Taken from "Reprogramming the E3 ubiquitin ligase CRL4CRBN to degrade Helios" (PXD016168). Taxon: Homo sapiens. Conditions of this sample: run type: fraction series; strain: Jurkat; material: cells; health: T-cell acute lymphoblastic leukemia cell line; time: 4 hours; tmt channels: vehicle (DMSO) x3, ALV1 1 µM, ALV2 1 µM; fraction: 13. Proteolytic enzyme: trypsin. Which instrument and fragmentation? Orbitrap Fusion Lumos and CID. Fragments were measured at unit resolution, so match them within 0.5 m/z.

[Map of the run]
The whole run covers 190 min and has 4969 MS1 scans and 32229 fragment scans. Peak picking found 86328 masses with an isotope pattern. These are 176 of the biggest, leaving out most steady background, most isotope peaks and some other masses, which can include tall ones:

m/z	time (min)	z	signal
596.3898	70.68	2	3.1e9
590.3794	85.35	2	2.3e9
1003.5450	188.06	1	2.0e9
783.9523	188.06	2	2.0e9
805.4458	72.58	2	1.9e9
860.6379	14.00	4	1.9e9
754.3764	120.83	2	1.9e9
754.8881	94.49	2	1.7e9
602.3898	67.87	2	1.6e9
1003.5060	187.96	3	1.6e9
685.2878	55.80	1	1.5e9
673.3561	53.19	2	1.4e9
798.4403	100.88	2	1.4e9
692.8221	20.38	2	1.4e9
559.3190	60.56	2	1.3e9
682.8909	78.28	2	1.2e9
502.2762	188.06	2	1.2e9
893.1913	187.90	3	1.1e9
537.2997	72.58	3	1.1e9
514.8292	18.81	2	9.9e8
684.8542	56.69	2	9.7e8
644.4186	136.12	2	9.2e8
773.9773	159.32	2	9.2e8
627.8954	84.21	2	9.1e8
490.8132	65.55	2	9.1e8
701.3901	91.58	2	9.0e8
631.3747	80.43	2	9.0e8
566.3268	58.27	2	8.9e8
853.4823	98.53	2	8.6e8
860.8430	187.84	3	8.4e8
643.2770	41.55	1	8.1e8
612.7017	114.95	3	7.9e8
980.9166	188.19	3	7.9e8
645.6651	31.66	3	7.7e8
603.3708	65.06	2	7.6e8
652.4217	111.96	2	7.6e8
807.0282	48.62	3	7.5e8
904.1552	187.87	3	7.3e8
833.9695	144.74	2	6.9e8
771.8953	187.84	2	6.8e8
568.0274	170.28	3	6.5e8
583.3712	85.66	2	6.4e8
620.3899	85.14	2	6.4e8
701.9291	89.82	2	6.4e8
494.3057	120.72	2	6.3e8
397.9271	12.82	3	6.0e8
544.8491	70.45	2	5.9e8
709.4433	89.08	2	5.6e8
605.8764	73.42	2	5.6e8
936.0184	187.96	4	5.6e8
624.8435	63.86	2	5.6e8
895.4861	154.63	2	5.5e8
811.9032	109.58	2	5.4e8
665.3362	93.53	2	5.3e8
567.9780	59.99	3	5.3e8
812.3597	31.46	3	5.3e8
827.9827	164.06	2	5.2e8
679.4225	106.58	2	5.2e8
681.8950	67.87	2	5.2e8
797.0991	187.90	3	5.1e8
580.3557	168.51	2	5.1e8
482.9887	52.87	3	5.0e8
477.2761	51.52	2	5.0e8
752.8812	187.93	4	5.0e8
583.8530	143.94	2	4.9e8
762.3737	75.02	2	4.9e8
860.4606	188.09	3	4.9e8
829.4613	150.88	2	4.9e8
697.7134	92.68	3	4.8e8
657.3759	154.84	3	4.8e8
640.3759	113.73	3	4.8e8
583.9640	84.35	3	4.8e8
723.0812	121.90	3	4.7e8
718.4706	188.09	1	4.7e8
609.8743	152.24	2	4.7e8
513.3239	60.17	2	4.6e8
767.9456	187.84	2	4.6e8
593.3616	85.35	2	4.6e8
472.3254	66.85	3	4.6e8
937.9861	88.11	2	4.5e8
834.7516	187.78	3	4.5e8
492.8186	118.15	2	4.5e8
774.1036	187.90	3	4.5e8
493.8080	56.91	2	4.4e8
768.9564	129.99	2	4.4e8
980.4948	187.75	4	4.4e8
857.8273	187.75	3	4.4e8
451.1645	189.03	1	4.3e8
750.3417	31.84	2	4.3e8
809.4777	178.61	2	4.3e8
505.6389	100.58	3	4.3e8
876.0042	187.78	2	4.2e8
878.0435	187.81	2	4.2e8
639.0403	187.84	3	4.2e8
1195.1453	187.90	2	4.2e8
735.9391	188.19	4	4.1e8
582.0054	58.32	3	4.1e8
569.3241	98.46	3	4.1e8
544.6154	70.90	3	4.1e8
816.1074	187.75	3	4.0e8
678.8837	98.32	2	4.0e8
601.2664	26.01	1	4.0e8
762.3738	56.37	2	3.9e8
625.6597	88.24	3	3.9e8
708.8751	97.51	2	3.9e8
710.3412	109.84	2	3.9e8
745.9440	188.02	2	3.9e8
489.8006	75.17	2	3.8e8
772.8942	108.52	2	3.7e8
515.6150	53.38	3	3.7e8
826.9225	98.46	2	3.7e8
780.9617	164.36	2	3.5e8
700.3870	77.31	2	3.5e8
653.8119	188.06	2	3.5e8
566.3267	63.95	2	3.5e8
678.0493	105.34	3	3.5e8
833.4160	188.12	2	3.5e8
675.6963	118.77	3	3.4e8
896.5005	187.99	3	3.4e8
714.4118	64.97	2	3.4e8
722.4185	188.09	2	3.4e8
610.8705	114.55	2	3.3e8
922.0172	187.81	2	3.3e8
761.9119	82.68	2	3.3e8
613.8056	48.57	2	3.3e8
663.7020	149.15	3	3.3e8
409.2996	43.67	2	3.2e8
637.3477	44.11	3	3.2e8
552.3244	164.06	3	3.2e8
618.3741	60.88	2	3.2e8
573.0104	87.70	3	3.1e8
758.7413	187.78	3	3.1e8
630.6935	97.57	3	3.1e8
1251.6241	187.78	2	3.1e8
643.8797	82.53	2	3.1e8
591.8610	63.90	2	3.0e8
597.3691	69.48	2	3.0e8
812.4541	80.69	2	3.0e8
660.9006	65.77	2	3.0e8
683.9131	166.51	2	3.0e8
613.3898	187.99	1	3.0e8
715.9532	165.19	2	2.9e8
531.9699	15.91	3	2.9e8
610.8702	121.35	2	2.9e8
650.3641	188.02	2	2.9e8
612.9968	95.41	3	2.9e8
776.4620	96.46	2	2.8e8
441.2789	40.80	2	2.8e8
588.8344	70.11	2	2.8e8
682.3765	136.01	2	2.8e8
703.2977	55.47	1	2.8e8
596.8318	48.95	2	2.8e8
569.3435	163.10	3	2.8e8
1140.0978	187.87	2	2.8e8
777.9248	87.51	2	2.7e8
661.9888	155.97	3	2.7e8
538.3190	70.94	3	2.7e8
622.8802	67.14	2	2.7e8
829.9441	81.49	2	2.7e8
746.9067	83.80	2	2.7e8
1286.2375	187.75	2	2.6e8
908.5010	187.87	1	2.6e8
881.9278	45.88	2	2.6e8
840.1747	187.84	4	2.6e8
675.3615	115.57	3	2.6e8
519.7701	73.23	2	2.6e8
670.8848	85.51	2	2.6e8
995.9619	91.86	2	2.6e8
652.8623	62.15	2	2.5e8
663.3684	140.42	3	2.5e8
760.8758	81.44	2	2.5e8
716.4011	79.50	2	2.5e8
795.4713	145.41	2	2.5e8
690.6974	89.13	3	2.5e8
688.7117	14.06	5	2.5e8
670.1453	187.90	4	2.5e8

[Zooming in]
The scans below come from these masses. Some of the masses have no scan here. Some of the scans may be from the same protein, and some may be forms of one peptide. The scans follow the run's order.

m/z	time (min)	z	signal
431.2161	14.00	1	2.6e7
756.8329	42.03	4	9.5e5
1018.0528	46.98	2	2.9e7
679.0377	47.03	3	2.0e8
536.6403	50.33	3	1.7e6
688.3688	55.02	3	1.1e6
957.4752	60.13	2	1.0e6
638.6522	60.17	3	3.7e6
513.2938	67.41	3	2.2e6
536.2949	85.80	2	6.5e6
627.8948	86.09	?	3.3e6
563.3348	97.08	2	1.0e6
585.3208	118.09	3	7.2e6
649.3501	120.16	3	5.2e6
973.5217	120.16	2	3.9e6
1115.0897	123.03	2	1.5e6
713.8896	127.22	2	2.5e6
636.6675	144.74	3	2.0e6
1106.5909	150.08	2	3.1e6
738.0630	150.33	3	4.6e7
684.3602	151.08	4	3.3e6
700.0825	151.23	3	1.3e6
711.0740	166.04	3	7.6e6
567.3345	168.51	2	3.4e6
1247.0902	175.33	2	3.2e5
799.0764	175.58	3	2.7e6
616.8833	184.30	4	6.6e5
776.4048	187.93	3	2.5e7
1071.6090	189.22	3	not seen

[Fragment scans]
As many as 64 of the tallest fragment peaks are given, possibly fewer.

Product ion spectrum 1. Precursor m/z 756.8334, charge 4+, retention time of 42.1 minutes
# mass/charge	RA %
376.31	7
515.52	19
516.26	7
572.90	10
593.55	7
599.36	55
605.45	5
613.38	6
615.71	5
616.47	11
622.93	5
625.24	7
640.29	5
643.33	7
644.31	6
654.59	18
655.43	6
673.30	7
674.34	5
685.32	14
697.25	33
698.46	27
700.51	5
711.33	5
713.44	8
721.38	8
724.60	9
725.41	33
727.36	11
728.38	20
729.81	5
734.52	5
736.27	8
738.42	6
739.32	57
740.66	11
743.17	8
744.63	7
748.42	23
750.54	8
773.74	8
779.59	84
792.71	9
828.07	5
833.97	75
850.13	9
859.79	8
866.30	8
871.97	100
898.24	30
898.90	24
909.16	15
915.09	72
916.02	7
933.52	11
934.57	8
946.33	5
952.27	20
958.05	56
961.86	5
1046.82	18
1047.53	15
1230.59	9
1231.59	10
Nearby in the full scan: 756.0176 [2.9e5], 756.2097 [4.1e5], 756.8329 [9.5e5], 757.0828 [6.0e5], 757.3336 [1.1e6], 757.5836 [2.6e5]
Candidates, best first:
- GPEENYSRPEAPNEFYDGDHDNDK[TMT6plex] (high)
Peak annotations: [(376.31, "y1"), (605.45, "y3"), (572.90, "y8++"), (898.24, "y13++"), (599.36, "y13+++"), (1046.82, "y16++"), (1230.59, "b11"), (721.38, "b13++"), (859.79, "b15++"), (673.30, "b6-NH3"), (515.52, "y7++ or b9++"), (933.52, "y14++ or b8")]

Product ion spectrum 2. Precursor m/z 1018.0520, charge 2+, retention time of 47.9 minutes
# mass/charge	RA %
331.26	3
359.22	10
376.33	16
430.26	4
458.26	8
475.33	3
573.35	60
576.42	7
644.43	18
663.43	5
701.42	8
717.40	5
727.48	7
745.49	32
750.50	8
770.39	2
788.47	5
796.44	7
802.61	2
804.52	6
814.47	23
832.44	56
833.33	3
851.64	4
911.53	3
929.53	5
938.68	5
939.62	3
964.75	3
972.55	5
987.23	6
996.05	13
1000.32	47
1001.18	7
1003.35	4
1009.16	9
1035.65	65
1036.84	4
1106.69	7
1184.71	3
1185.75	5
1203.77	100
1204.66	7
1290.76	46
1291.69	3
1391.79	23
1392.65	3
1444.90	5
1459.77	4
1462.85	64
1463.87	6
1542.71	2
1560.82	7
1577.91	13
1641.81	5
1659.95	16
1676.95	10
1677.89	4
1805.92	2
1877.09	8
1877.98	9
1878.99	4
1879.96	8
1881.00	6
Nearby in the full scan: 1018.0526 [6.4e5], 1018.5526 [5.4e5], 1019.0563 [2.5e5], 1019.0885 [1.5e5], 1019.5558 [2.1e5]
Candidates, best first:
- [TMT6plex]-EVDATSPAPSTSSTVK[TMT6plex] (very high)
Peak annotations: [(376.33, "y1"), (475.33, "y2"), (576.42, "y3"), (663.43, "y4"), (750.50, "y5"), (851.64, "y6"), (938.68, "y7"), (1035.65, "y8"), (1106.69, "y9"), (1203.77, "y10"), (1290.76, "y11"), (1391.79, "y12"), (1462.85, "y13"), (1577.91, "y14"), (1676.95, "y15"), (359.22, "b1"), (458.26, "b2"), (573.35, "b3"), (644.43, "b4"), (745.49, "b5"), (832.44, "b6"), (929.53, "b7"), (1184.71, "b10"), (1459.77, "b13"), (1185.75, "y10-H2O"), (1444.90, "y13-H2O"), (727.48, "b5-H2O"), (814.47, "b6-H2O"), (911.53, "b7-H2O"), (1542.71, "b14-H2O"), (1641.81, "b15-H2O"), (331.26, "a1"), (430.26, "a2"), (717.40, "a5"), (804.52, "a6"), (972.55, "a8"), (1659.95, "b15 or y15-NH3"), (1009.16, "precursor-H2O++"), (833.33, "b6 isotope"), (939.62, "y7 isotope"), (1036.84, "y8 isotope"), (1204.66, "y10 isotope"), (1291.69, "y11 isotope"), (1392.65, "y12 isotope"), (1463.87, "y13 isotope"), (1677.89, "y15 isotope")]

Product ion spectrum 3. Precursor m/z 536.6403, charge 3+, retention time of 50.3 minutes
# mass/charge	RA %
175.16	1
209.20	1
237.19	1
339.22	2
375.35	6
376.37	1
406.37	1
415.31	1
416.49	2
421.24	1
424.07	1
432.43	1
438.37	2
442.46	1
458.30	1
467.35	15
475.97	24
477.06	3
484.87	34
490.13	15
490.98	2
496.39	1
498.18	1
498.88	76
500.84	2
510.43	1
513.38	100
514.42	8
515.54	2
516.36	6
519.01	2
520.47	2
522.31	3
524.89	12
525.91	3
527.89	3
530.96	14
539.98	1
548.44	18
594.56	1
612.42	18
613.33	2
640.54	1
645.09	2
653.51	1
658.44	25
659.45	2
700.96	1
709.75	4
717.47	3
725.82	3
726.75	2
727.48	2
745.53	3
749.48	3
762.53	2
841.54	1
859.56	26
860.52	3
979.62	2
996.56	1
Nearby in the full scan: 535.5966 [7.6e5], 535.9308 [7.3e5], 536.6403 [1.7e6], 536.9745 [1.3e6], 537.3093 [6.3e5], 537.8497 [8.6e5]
Candidates, best first:
- [TMT6plex]-VLTDSNHVPLQR (very high)
Peak annotations: [(513.38, "y4"), (612.42, "y5"), (749.48, "y6"), (375.35, "y6++"), (475.97, "y8++"), (658.44, "b4"), (745.53, "b5"), (859.56, "b6"), (996.56, "b7"), (498.88, "b7++"), (548.44, "b8++"), (490.13, "b7-H2O++ or b7-NH3++"), (530.96, "precursor-H2O+++"), (514.42, "y4 isotope"), (613.33, "y5 isotope"), (659.45, "b4 isotope"), (860.52, "b6 isotope")]

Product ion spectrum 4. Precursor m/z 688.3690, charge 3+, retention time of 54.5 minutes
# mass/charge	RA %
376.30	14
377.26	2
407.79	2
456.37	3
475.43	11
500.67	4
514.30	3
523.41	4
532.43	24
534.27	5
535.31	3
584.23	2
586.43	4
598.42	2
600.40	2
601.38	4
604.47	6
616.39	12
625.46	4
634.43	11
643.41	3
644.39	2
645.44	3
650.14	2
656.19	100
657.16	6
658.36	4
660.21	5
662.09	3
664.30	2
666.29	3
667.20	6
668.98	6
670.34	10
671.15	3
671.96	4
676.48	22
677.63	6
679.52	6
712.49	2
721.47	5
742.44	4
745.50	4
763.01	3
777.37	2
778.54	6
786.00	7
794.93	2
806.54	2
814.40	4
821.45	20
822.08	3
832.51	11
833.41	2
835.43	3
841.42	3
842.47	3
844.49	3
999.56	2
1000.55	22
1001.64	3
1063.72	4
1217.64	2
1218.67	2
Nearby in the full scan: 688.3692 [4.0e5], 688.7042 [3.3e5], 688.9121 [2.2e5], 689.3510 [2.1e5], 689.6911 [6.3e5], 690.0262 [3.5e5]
Against scan 2, this peptide measures about 28.00 Da heavier. The peaks in common include scan 2's b5, b6, y1 and y2. Moved by the same mass: that scan's y3 to 604.47, y5 to 778.54, y8 to 1063.72.
Candidates, best first:
- [TMT6plex]-EVDATSPAPSTSST[Formyl]VK[TMT6plex] (moderate)
- [TMT6plex]-EVDATSPAPSTS[Formyl]STVK[TMT6plex] (very low)
Same sequence; the site is what is uncertain.
Peak annotations under the best match: [(376.30, "y1"), (475.43, "y2"), (604.47, "y3"), (778.54, "y5"), (1063.72, "y8"), (532.43, "y8++"), (745.50, "b5"), (832.51, "b6"), (1000.55, "b8"), (643.41, "b11++"), (586.43, "y3-H2O"), (634.43, "b11-H2O++"), (616.39, "y10++ or a4"), (377.26, "y1 isotope"), (833.41, "b6 isotope"), (1001.64, "b8 isotope")]

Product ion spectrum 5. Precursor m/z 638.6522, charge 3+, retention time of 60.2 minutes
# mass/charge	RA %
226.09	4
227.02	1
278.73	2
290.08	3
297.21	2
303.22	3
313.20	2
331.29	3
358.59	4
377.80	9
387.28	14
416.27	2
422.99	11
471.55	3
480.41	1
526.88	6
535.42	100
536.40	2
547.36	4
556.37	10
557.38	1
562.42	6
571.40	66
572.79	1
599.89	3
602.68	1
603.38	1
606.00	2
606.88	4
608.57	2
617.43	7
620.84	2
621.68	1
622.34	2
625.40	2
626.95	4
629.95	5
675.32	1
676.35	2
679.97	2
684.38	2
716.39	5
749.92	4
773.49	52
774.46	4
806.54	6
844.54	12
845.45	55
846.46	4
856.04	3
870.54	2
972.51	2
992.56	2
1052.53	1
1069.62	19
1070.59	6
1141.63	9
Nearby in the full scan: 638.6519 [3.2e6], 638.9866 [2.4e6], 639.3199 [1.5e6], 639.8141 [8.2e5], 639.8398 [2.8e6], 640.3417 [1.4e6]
Candidates, best first:
- [TMT6plex]-TPQC[Carbamidomethyl]EPQAPEMLQR (very high)
Peak annotations: [(303.22, "y2"), (416.27, "y3"), (547.36, "y4"), (676.35, "y5"), (773.49, "y6"), (387.28, "y6++"), (844.54, "y7"), (422.99, "y7++"), (1069.62, "y9"), (535.42, "y9++"), (599.89, "y10++"), (331.29, "b1"), (556.37, "b3"), (716.39, "b4"), (845.45, "b5"), (1070.59, "b7"), (1141.63, "b8"), (571.40, "b8++"), (749.92, "b11++"), (806.54, "b12++"), (870.54, "b13++"), (562.42, "b8-H2O++"), (557.38, "b3 isotope"), (774.46, "y6 isotope"), (846.46, "b5 isotope")]

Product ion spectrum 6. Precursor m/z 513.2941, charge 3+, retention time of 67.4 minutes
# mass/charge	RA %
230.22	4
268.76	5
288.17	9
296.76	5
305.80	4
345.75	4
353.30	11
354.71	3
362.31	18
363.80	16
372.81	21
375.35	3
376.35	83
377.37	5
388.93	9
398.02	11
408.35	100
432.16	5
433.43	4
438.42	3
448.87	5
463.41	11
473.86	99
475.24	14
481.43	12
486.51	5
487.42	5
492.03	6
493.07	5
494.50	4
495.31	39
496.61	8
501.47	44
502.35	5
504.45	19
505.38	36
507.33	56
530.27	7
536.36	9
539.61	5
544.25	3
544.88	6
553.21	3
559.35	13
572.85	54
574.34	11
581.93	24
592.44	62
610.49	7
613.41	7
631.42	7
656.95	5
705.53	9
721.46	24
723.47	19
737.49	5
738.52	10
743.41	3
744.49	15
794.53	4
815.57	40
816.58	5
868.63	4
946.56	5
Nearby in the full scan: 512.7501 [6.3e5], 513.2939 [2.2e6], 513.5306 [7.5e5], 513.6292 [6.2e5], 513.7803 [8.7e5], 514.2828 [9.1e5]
Candidates, best first:
- [TMT6plex]-AGTATLAMSEK[TMT6plex] (very high)
Peak annotations: [(376.35, "y1"), (505.38, "y2"), (592.44, "y3"), (296.76, "y3++"), (723.47, "y4"), (362.31, "y4++"), (794.53, "y5"), (398.02, "y5++"), (631.42, "b5"), (744.49, "b6"), (372.81, "b6++"), (815.57, "b7"), (408.35, "b7++"), (946.56, "b8"), (473.86, "b8++"), (574.34, "y3-H2O"), (705.53, "y4-H2O"), (388.93, "y5-H2O++"), (613.41, "b5-H2O"), (363.80, "b6-H2O++"), (572.85, "b10-H2O++"), (581.93, "b10++ or y9-H2O++"), (507.33, "precursor-H2O+++"), (377.37, "y1 isotope"), (816.58, "b7 isotope")]

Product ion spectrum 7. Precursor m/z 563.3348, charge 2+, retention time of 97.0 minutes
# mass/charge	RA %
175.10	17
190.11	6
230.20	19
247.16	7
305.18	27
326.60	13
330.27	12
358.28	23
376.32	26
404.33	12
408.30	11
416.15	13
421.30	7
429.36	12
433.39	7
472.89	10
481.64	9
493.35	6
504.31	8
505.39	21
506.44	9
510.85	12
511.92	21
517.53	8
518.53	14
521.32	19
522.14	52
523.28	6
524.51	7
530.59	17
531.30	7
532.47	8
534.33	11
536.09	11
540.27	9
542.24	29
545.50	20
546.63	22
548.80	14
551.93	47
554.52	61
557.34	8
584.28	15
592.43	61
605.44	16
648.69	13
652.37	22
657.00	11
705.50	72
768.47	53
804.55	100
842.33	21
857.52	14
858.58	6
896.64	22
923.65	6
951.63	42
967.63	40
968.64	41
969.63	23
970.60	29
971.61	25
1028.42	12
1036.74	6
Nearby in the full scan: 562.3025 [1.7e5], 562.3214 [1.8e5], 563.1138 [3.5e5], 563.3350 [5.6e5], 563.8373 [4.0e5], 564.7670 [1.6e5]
Candidates, best first:
- [TMT6plex]-QYAIVFR (very high)
Peak annotations: [(175.10, "y1"), (421.30, "y3"), (534.33, "y4"), (605.44, "y5"), (768.47, "y6"), (358.28, "b1"), (521.32, "b2"), (592.43, "b3"), (705.50, "b4"), (804.55, "b5"), (951.63, "b6"), (305.18, "y2-NH3"), (404.33, "y3-NH3"), (504.31, "b2-NH3"), (330.27, "a1"), (493.35, "a2"), (923.65, "a6"), (554.52, "precursor-H2O++")]

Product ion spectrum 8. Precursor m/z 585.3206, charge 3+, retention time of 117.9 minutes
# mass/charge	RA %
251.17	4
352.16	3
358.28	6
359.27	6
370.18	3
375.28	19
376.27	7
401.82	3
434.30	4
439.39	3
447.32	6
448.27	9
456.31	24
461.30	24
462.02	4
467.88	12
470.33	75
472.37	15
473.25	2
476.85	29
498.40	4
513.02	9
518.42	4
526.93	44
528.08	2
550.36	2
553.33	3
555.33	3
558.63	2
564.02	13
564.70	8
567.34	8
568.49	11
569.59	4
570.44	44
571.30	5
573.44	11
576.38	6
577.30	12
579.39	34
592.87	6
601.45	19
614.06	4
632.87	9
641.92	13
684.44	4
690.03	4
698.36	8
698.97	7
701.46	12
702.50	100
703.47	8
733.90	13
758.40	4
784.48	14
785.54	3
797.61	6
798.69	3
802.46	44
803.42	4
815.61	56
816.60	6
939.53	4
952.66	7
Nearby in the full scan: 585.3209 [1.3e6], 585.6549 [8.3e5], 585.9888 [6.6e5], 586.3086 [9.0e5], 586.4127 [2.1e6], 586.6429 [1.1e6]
Candidates, best first:
- [TMT6plex]-QPDMTHLTELALR (very high)
Peak annotations: [(472.37, "y4"), (601.45, "y5"), (702.50, "y6"), (815.61, "y7"), (952.66, "y8"), (476.85, "y8++"), (592.87, "y10++"), (358.28, "b1"), (570.44, "b3"), (701.46, "b4"), (802.46, "b5"), (939.53, "b6"), (470.33, "b6++"), (526.93, "b7++"), (577.30, "b8++"), (698.36, "b10++"), (733.90, "b11++"), (797.61, "y7-H2O"), (467.88, "y8-H2O++"), (553.33, "b3-NH3"), (784.48, "b5-H2O"), (461.30, "b6-H2O++"), (568.49, "b8-H2O++"), (632.87, "b9-H2O++"), (579.39, "precursor-H2O+++"), (473.25, "y4 isotope"), (571.30, "b3 isotope"), (703.47, "y6 isotope"), (798.69, "y7-H2O isotope"), (803.42, "b5 isotope"), (816.60, "y7 isotope")]

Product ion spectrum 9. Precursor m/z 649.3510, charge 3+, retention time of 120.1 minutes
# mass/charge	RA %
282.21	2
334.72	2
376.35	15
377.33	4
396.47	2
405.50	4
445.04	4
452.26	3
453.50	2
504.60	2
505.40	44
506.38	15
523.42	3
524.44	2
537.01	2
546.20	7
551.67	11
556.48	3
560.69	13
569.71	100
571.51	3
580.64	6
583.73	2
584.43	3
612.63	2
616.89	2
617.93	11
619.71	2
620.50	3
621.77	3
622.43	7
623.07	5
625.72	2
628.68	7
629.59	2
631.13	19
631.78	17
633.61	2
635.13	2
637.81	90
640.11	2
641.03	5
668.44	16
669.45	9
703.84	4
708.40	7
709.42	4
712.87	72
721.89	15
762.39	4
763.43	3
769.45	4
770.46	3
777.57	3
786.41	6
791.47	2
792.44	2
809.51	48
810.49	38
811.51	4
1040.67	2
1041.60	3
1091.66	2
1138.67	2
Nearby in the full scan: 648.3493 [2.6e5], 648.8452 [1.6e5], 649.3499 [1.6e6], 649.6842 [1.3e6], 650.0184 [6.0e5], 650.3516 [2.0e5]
Candidates, best first:
- [TMT6plex]-M[Oxidation]LFATPPSSTYEK[TMT6plex] (very high)
Peak annotations: [(376.35, "y1"), (505.40, "y2"), (668.44, "y3"), (769.45, "y4"), (1040.67, "y7"), (569.71, "y8++"), (708.40, "b4"), (809.51, "b5"), (791.47, "b5-H2O"), (631.13, "b10-H2O++"), (560.69, "y8-H2O++ or y8-NH3++"), (506.38, "y2 isotope"), (709.42, "b4 isotope")]

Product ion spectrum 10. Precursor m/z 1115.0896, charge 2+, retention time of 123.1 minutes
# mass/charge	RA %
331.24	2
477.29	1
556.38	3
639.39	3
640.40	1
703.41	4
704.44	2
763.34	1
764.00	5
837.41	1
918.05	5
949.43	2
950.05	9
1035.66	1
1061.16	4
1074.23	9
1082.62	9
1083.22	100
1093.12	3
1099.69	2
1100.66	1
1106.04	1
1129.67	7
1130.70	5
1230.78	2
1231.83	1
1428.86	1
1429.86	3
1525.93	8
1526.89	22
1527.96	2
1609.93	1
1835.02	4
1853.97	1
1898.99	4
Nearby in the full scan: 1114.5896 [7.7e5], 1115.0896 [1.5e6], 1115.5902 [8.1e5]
Candidates, best first:
- [TMT6plex]-TPQM[Oxidation]PPTTPSSSFFTK[TMT6plex] isolated at M+1 (high)
Peak annotations: [(477.29, "y2"), (1129.67, "y8"), (1525.93, "y12"), (331.24, "b1"), (556.38, "b3"), (703.41, "b4"), (1099.69, "b8"), (1082.62, "b8-NH3"), (1835.02, "b15-H2O"), (1429.86, "a12"), (704.44, "b4 isotope"), (1100.66, "b8 isotope"), (1130.70, "y8 isotope")]

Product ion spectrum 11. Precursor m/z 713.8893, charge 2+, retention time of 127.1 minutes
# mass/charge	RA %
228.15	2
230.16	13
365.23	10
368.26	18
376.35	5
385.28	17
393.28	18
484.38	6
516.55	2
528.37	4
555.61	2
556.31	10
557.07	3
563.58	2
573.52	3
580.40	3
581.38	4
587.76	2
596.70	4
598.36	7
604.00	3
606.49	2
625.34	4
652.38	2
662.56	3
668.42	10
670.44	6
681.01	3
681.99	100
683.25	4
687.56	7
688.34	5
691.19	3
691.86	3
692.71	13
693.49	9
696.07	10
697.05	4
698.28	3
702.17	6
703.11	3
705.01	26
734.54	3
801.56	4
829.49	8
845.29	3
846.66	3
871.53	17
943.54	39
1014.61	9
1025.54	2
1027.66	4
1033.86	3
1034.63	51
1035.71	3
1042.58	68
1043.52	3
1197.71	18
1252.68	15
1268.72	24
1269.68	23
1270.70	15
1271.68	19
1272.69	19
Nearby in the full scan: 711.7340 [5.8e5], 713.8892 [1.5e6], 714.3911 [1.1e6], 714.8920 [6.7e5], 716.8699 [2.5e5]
Candidates, best first:
- [TMT6plex]-YYC[Carbamidomethyl]LNVPLR (very high)
Peak annotations: [(385.28, "y3"), (484.38, "y4"), (598.36, "y5"), (871.53, "y7"), (1034.63, "y8"), (393.28, "b1"), (556.31, "b2"), (829.49, "b4"), (943.54, "b5"), (1042.58, "b6"), (1252.68, "b8"), (368.26, "y3-NH3"), (580.40, "y5-H2O"), (581.38, "y5-NH3"), (1025.54, "b6-NH3"), (365.23, "a1"), (528.37, "a2"), (801.56, "a4"), (1014.61, "a6"), (705.01, "precursor-H2O++"), (1035.71, "y8 isotope"), (1043.52, "b6 isotope")]

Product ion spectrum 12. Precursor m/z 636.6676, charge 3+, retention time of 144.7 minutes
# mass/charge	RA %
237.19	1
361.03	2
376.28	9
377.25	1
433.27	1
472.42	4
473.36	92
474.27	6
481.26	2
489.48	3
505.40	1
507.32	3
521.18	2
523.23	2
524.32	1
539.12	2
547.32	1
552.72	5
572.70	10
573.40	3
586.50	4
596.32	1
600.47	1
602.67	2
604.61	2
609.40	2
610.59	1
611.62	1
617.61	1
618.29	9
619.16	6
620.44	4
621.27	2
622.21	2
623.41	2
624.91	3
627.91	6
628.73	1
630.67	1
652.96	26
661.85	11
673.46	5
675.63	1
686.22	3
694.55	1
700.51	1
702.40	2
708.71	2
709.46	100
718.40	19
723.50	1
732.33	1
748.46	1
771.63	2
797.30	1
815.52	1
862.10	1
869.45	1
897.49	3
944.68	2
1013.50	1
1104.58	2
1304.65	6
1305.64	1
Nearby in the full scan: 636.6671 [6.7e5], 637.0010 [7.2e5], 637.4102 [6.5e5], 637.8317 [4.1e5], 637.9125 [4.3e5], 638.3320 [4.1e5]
Candidates, best first:
- [TMT6plex]-EDVLEEC[Carbamidomethyl]MSLPK[TMT6plex] (very high)
Peak annotations: [(376.28, "y1"), (473.36, "y2"), (586.50, "y3"), (673.46, "y4"), (573.40, "b3"), (944.68, "b6"), (1104.58, "b7"), (552.72, "b7++"), (618.29, "b8++"), (661.85, "b9++"), (1304.65, "b9-H2O"), (652.96, "b9-H2O++"), (709.46, "b10-H2O++"), (377.25, "y1 isotope"), (1305.64, "b9-H2O isotope")]

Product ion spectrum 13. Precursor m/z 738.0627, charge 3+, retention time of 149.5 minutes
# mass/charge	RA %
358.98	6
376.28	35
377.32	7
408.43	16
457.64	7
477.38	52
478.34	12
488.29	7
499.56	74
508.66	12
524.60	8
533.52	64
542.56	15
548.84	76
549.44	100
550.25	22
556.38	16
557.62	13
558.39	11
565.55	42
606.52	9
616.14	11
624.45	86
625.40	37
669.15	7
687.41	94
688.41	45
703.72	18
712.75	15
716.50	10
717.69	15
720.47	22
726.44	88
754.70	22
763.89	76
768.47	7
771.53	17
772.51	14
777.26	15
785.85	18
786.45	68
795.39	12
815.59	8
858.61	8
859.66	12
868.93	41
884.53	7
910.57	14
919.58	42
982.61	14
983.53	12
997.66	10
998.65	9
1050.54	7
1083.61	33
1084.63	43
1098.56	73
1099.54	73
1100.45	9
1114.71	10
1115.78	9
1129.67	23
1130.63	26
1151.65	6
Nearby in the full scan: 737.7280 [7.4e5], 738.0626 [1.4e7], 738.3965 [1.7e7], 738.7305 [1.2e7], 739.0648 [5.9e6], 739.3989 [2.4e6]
Candidates, best first:
- [TMT6plex]-TPQMPPTTPSSSFFTK[TMT6plex] (very high)
Peak annotations: [(376.28, "y1"), (477.38, "y2"), (624.45, "y3"), (771.53, "y4"), (858.61, "y5"), (1129.67, "y8"), (565.55, "y8++"), (616.14, "y9++"), (763.89, "y12++"), (556.38, "b3"), (687.41, "b4"), (982.61, "b7"), (1083.61, "b8"), (542.56, "b8++"), (868.93, "b14++"), (533.52, "b8-H2O++"), (859.66, "b14-H2O++"), (377.32, "y1 isotope"), (478.34, "y2 isotope"), (625.40, "y3 isotope"), (688.41, "b4 isotope")]

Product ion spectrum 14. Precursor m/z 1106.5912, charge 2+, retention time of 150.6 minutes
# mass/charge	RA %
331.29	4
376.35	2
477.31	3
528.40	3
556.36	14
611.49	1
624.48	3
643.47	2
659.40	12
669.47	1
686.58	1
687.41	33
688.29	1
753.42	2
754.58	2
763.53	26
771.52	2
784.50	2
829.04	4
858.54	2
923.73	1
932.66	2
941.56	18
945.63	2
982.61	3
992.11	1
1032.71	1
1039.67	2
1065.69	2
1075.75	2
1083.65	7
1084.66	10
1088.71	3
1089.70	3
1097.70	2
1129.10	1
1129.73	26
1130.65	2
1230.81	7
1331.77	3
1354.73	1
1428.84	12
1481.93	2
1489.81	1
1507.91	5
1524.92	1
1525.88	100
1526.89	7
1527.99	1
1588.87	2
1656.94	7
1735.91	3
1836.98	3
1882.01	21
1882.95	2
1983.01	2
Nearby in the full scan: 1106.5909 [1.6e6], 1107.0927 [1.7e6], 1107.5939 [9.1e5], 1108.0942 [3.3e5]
Same neutral mass as scan 13, in a different charge state. The peaks in common include that scan's b8, y1, y2, y3, y4, y5, y8 and y12++.
Candidates, best first:
- [TMT6plex]-TPQMPPTTPSSSFFTK[TMT6plex] (very high)
Peak annotations: [(376.35, "y1"), (477.31, "y2"), (624.48, "y3"), (771.52, "y4"), (858.54, "y5"), (945.63, "y6"), (1032.71, "y7"), (1129.73, "y8"), (1230.81, "y9"), (1331.77, "y10"), (1428.84, "y11"), (1525.88, "y12"), (763.53, "y12++"), (1656.94, "y13"), (829.04, "y13++"), (1882.01, "y15"), (941.56, "y15++"), (331.29, "b1"), (556.36, "b3"), (687.41, "b4"), (784.50, "b5"), (982.61, "b7"), (1083.65, "b8"), (1354.73, "b11"), (1588.87, "b13"), (1735.91, "b14"), (1836.98, "b15"), (1507.91, "y12-H2O"), (669.47, "b4-H2O"), (1065.69, "b8-H2O"), (528.40, "a3"), (659.40, "a4"), (1097.70, "precursor-H2O++"), (688.29, "b4 isotope"), (1130.65, "y8 isotope"), (1526.89, "y12 isotope"), (1882.95, "y15 isotope")]

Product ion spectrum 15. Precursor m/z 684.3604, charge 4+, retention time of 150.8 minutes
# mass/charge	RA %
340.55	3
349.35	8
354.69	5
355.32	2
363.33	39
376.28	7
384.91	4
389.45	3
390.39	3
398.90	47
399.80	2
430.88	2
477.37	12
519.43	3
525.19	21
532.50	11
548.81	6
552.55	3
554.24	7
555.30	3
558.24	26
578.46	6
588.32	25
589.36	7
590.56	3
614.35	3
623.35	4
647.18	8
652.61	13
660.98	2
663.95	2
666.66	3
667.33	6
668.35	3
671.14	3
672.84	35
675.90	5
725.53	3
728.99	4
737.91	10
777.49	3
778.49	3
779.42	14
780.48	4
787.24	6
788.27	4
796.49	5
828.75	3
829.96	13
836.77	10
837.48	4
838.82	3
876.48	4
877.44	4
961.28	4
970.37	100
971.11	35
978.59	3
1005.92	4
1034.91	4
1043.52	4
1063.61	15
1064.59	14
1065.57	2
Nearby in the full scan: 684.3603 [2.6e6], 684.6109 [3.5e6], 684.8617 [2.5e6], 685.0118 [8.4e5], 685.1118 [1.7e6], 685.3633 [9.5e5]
Candidates, best first:
- [TMT6plex]-MLNHAPSVQIHDVPADLLTYDR (very high)
Peak annotations: [(554.24, "y4"), (667.33, "y5"), (1063.61, "y9"), (532.50, "y9++"), (970.37, "y17++"), (588.32, "b3"), (725.53, "b4"), (363.33, "b4++"), (796.49, "b5"), (398.90, "b5++"), (525.19, "b12+++"), (836.77, "b13++"), (558.24, "b13+++"), (652.61, "b16+++"), (779.42, "b5-NH3"), (555.30, "y4 isotope"), (589.36, "b3 isotope"), (668.35, "y5 isotope")]

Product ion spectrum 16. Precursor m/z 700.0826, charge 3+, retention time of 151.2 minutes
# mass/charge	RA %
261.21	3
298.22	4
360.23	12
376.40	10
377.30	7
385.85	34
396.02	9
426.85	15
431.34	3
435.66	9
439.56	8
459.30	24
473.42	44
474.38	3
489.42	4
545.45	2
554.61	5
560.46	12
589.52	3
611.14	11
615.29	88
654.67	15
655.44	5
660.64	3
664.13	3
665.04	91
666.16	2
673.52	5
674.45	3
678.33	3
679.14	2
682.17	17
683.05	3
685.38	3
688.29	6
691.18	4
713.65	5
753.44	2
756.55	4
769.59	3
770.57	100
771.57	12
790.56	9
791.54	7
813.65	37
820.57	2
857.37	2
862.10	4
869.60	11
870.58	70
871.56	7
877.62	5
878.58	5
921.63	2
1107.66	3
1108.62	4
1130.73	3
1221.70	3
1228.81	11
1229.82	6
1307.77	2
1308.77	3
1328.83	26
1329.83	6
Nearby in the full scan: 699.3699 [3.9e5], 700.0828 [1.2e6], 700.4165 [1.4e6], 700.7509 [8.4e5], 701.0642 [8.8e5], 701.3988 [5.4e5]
Candidates, best first:
- [TMT6plex]-SPQQTVPYVVPLSPK[TMT6plex] (very high)
Peak annotations: [(376.40, "y1"), (473.42, "y2"), (560.46, "y3"), (673.52, "y4"), (770.57, "y5"), (385.85, "y5++"), (869.60, "y6"), (435.66, "y6++"), (1228.81, "y9"), (870.58, "b6"), (1130.73, "b8"), (1328.83, "b10"), (713.65, "b11++"), (813.65, "b13++"), (862.10, "b14++"), (753.44, "b5-H2O"), (615.29, "y9++ or b9++"), (474.38, "y2 isotope"), (674.45, "y4 isotope"), (871.56, "b6 isotope"), (1329.83, "b10 isotope")]

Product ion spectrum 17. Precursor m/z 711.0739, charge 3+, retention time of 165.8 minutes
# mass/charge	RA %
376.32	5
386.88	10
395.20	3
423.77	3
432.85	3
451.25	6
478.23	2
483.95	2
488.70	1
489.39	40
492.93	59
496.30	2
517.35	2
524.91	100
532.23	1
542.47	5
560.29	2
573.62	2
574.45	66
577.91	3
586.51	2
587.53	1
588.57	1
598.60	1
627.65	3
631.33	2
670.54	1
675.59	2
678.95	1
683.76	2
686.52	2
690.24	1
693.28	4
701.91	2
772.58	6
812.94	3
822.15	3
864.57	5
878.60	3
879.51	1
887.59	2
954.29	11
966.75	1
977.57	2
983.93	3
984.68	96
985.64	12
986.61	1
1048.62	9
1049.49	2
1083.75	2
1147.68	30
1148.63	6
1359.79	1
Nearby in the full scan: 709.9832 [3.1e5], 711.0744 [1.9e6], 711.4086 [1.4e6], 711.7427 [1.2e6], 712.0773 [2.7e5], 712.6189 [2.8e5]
Candidates, best first:
- [TMT6plex]-SEAPSYIAVPDPSVLK[TMT6plex] (very high)
Peak annotations: [(376.32, "y1"), (489.39, "y2"), (772.58, "y5"), (386.88, "y5++"), (887.59, "y6"), (984.68, "y7"), (492.93, "y7++"), (1083.75, "y8"), (542.47, "y8++"), (577.91, "y9++"), (517.35, "b3"), (864.57, "b6"), (977.57, "b7"), (1048.62, "b8"), (524.91, "b8++"), (1147.68, "b9"), (574.45, "b9++"), (1359.79, "b11"), (822.15, "b14++"), (878.60, "b15++"), (812.94, "b14-H2O++"), (985.64, "y7 isotope"), (1049.49, "b8 isotope"), (1148.63, "b9 isotope")]

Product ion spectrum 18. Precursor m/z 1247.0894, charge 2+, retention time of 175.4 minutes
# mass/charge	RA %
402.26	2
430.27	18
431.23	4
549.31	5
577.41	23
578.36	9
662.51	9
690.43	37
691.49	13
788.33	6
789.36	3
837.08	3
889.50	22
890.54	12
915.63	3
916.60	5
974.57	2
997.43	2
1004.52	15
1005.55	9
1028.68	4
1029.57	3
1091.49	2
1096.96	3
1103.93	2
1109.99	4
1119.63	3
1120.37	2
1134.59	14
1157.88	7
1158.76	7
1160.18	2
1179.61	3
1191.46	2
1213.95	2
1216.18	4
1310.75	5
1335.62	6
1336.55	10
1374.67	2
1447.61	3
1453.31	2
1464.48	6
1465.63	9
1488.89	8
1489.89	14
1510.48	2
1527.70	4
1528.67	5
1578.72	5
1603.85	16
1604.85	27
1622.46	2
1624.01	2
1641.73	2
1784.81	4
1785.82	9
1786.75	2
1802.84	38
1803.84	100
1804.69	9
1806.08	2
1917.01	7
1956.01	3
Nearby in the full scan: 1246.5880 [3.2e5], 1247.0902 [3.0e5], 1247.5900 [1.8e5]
Candidates, best first:
- [TMT6plex]-AEFIPQLESEDDTSYFDTR isolated at M+1 (moderate)
- [TMT6plex]-AEFIPQ[Deamidated]LESEDDTSYFDTR (very low)
Either deamidation, or the instrument picked a heavier isotope.
Peak annotations under the best match: [(788.33, "y6"), (889.50, "y7"), (1004.52, "y8"), (1119.63, "y9"), (1335.62, "y11"), (1802.84, "y15"), (430.27, "b2"), (577.41, "b3"), (690.43, "b4"), (915.63, "b6"), (1028.68, "b7"), (1157.88, "b8"), (1488.89, "b11"), (1603.85, "b12"), (1447.61, "y12-NH3"), (1784.81, "y15-H2O"), (1785.82, "y15-NH3"), (402.26, "a2"), (549.31, "a3"), (662.51, "a4"), (431.23, "b2 isotope"), (578.36, "b3 isotope"), (691.49, "b4 isotope"), (789.36, "y6 isotope"), (890.54, "y7 isotope"), (1005.55, "y8 isotope"), (1029.57, "b7 isotope"), (1158.76, "b8 isotope"), (1786.75, "y15-NH3 isotope")]

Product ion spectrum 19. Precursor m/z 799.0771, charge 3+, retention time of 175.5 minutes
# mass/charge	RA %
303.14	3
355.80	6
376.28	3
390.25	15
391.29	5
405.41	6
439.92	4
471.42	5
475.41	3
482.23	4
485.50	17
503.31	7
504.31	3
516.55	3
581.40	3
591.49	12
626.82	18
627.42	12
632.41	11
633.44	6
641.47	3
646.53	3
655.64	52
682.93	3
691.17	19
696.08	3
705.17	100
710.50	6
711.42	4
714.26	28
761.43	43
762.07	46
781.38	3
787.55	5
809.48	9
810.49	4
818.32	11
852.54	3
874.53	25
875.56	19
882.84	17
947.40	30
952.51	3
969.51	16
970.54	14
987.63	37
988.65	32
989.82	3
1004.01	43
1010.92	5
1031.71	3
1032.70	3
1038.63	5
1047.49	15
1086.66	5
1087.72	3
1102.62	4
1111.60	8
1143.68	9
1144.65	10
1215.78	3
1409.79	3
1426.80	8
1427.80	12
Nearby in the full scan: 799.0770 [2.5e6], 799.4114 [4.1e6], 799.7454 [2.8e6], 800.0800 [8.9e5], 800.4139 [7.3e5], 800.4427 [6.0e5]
Candidates, best first:
- [TMT6plex]-DHVEVC[Carbamidomethyl]PDAGVIIEELSQR (very high)
Peak annotations: [(303.14, "y2"), (390.25, "y3"), (503.31, "y4"), (632.41, "y5"), (761.43, "y6"), (874.53, "y7"), (987.63, "y8"), (1086.66, "y9"), (1143.68, "y10"), (1426.80, "y13"), (714.26, "y13++"), (482.23, "b2"), (581.40, "b3"), (710.50, "b4"), (355.80, "b4++"), (809.48, "b5"), (405.41, "b5++"), (969.51, "b6"), (485.50, "b6++"), (591.49, "b8++"), (626.82, "b9++"), (655.64, "b10++"), (705.17, "b11++"), (818.32, "b13++"), (882.84, "b14++"), (947.40, "b15++"), (1004.01, "b16++"), (1047.49, "b17++"), (1409.79, "y13-NH3"), (646.53, "b10-H2O++"), (696.08, "b11-H2O++"), (391.29, "y3 isotope"), (504.31, "y4 isotope"), (633.44, "y5 isotope"), (711.42, "b4 isotope"), (810.49, "b5 isotope"), (1087.72, "y9 isotope")]

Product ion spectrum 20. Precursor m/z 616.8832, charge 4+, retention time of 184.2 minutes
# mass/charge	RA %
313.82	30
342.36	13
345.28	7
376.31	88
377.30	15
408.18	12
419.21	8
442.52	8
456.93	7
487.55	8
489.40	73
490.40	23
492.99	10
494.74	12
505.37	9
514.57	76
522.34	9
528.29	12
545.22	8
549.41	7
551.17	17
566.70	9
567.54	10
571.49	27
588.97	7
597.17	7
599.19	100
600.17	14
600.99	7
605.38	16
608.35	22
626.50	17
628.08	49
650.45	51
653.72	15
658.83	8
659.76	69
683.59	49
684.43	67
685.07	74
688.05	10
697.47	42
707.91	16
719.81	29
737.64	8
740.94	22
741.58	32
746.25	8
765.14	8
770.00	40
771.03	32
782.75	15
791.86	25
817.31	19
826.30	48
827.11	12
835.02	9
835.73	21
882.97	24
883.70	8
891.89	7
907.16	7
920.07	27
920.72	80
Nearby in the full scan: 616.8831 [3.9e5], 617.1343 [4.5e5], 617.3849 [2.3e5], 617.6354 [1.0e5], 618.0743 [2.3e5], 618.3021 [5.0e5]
Candidates, best first:
- [TMT6plex]-DLK[TMT6plex]PDNLLITSLGHIK[TMT6plex] (very high)
Peak annotations: [(376.31, "y1"), (489.40, "y2"), (626.50, "y3"), (313.82, "y3++"), (683.59, "y4"), (342.36, "y4++"), (883.70, "y6"), (442.52, "y6++"), (492.99, "y7++"), (549.41, "y8++"), (719.81, "y11++"), (345.28, "b1"), (456.93, "b4++"), (514.57, "b5++"), (571.49, "b6++"), (628.08, "b7++"), (684.43, "b8++"), (740.94, "b9++"), (791.86, "b10++"), (835.02, "b11++"), (891.89, "b12++"), (920.07, "b13++"), (659.76, "b14+++"), (697.47, "b15+++"), (608.35, "y3-H2O"), (782.75, "b10-H2O++"), (377.30, "y1 isotope"), (490.40, "y2 isotope")]

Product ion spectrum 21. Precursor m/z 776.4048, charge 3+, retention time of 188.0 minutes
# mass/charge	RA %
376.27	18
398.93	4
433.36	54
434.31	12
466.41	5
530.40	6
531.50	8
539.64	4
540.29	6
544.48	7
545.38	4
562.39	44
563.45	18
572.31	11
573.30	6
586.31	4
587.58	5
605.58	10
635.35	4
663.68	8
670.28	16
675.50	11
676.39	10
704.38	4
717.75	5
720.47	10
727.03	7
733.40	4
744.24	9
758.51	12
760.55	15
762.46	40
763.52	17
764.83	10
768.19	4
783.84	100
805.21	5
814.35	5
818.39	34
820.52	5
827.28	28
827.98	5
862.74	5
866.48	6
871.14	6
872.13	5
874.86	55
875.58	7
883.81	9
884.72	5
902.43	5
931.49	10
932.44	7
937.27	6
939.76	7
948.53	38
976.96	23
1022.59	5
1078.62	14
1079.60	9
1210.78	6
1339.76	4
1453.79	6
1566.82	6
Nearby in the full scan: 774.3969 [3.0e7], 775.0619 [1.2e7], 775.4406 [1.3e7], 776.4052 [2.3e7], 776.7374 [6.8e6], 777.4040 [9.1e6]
Candidates, best first:
- [TMT6plex]-VENPFDFMENISLEGK[TMT6plex] (very high)
Peak annotations: [(376.27, "y1"), (433.36, "y2"), (562.39, "y3"), (675.50, "y4"), (762.46, "y5"), (875.58, "y6"), (572.31, "b3"), (931.49, "b6"), (1078.62, "b7"), (605.58, "b8++"), (670.28, "b9++"), (727.03, "b10++"), (783.84, "b11++"), (827.28, "b12++"), (883.81, "b13++"), (976.96, "b15++"), (818.39, "b12-H2O++"), (434.31, "y2 isotope"), (563.45, "y3 isotope"), (763.52, "y5 isotope"), (932.44, "b6 isotope"), (1079.60, "b7 isotope")]

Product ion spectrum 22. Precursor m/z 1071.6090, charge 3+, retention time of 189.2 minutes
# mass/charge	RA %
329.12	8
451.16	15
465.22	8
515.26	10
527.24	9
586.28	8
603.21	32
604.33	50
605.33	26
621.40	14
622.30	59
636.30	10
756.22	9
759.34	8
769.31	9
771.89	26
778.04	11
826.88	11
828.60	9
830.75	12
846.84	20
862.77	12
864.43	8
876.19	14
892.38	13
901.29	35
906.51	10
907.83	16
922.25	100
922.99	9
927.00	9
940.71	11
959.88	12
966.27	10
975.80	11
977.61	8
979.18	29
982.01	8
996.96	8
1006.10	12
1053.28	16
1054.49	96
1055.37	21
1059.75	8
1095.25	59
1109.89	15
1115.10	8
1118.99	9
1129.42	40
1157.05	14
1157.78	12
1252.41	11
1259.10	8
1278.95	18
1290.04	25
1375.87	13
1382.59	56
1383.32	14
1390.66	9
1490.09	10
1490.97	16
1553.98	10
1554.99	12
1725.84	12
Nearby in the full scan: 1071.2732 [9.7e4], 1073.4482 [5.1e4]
Candidates, best first: none found

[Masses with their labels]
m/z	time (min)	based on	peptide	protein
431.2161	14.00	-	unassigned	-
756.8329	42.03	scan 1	GPEENYSRPEAPNEFYDGDHDNDK[TMT6plex]	HDAC3
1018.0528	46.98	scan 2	[TMT6plex]-EVDATSPAPSTSSTVK[TMT6plex]	IFI16
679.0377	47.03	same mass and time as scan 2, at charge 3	[TMT6plex]-EVDATSPAPSTSSTVK[TMT6plex]	IFI16
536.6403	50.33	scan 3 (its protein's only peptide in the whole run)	[TMT6plex]-VLTDSNHVPLQR	FBXO33 (rests on one peptide)
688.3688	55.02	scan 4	[TMT6plex]-EVDATSPAPSTSST[Formyl]VK[TMT6plex] (uncertain)	IFI16, if the peptide is right
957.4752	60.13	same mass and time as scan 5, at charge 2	[TMT6plex]-TPQC[Carbamidomethyl]EPQAPEMLQR	NFKB2
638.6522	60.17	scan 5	[TMT6plex]-TPQC[Carbamidomethyl]EPQAPEMLQR	NFKB2
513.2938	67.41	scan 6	[TMT6plex]-AGTATLAMSEK[TMT6plex]	VPS35L
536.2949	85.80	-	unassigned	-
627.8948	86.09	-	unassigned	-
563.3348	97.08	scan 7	[TMT6plex]-QYAIVFR	NFKB2
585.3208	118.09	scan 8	[TMT6plex]-QPDMTHLTELALR	VPS35L
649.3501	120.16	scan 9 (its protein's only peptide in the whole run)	[TMT6plex]-M[Oxidation]LFATPPSSTYEK[TMT6plex]	RMDN1 (rests on one peptide)
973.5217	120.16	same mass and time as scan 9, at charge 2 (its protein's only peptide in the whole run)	[TMT6plex]-M[Oxidation]LFATPPSSTYEK[TMT6plex]	RMDN1 (rests on one peptide)
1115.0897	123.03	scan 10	[TMT6plex]-TPQM[Oxidation]PPTTPSSSFFTK[TMT6plex] isolated at M+1	IFI16
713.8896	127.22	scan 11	[TMT6plex]-YYC[Carbamidomethyl]LNVPLR	HDAC3
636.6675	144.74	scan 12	[TMT6plex]-EDVLEEC[Carbamidomethyl]MSLPK[TMT6plex]	GLE1
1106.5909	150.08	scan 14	[TMT6plex]-TPQMPPTTPSSSFFTK[TMT6plex]	IFI16
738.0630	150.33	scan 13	[TMT6plex]-TPQMPPTTPSSSFFTK[TMT6plex]	IFI16
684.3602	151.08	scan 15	[TMT6plex]-MLNHAPSVQIHDVPADLLTYDR	HDAC3
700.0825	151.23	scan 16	[TMT6plex]-SPQQTVPYVVPLSPK[TMT6plex]	SCML2
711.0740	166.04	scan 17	[TMT6plex]-SEAPSYIAVPDPSVLK[TMT6plex]	SCML2
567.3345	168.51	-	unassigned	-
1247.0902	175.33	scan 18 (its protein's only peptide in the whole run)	[TMT6plex]-AEFIPQLESEDDTSYFDTR isolated at M+1 (uncertain)	MAST4 (or a close relative) (rests on one peptide)
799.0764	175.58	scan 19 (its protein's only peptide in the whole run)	[TMT6plex]-DHVEVC[Carbamidomethyl]PDAGVIIEELSQR	NDUFAF7 (rests on one peptide)
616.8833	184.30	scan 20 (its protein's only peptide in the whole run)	[TMT6plex]-DLK[TMT6plex]PDNLLITSLGHIK[TMT6plex]	MAST3 (rests on one peptide)
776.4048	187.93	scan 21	[TMT6plex]-VENPFDFMENISLEGK[TMT6plex]	RRM2
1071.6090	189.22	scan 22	unassigned	-

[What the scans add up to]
- Scans 1, 11 and 15: 3 peptides of Histone deacetylase 3 (HDAC3, O15379). These scans cover residues 216-224, 368-389 and 399-422 of its 428 residues.
- Scans 2, 10, 13 and 14: 2 peptides of Gamma-interferon-inducible protein 16 (IFI16, Q16666). These scans cover residues 101-116 and 428-443 of its 785 residues. Scan 4 may belong here too.
- Scans 5 and 7: 2 peptides of Nuclear factor NF-kappa-B p100 subunit (NFKB2, Q00653). These scans cover residues 284-290 and 429-442 of its 900 residues.
- Scans 6 and 8: 2 peptides of VPS35 endosomal protein-sorting factor-like (VPS35L, Q7Z3J2). These scans cover residues 147-157 and 944-956 of its 963 residues.
- Scans 16 and 17: 2 peptides of Sex comb on midleg-like protein 2 (SCML2, Q9UQR0). These scans cover residues 499-513 and 606-621 of its 700 residues.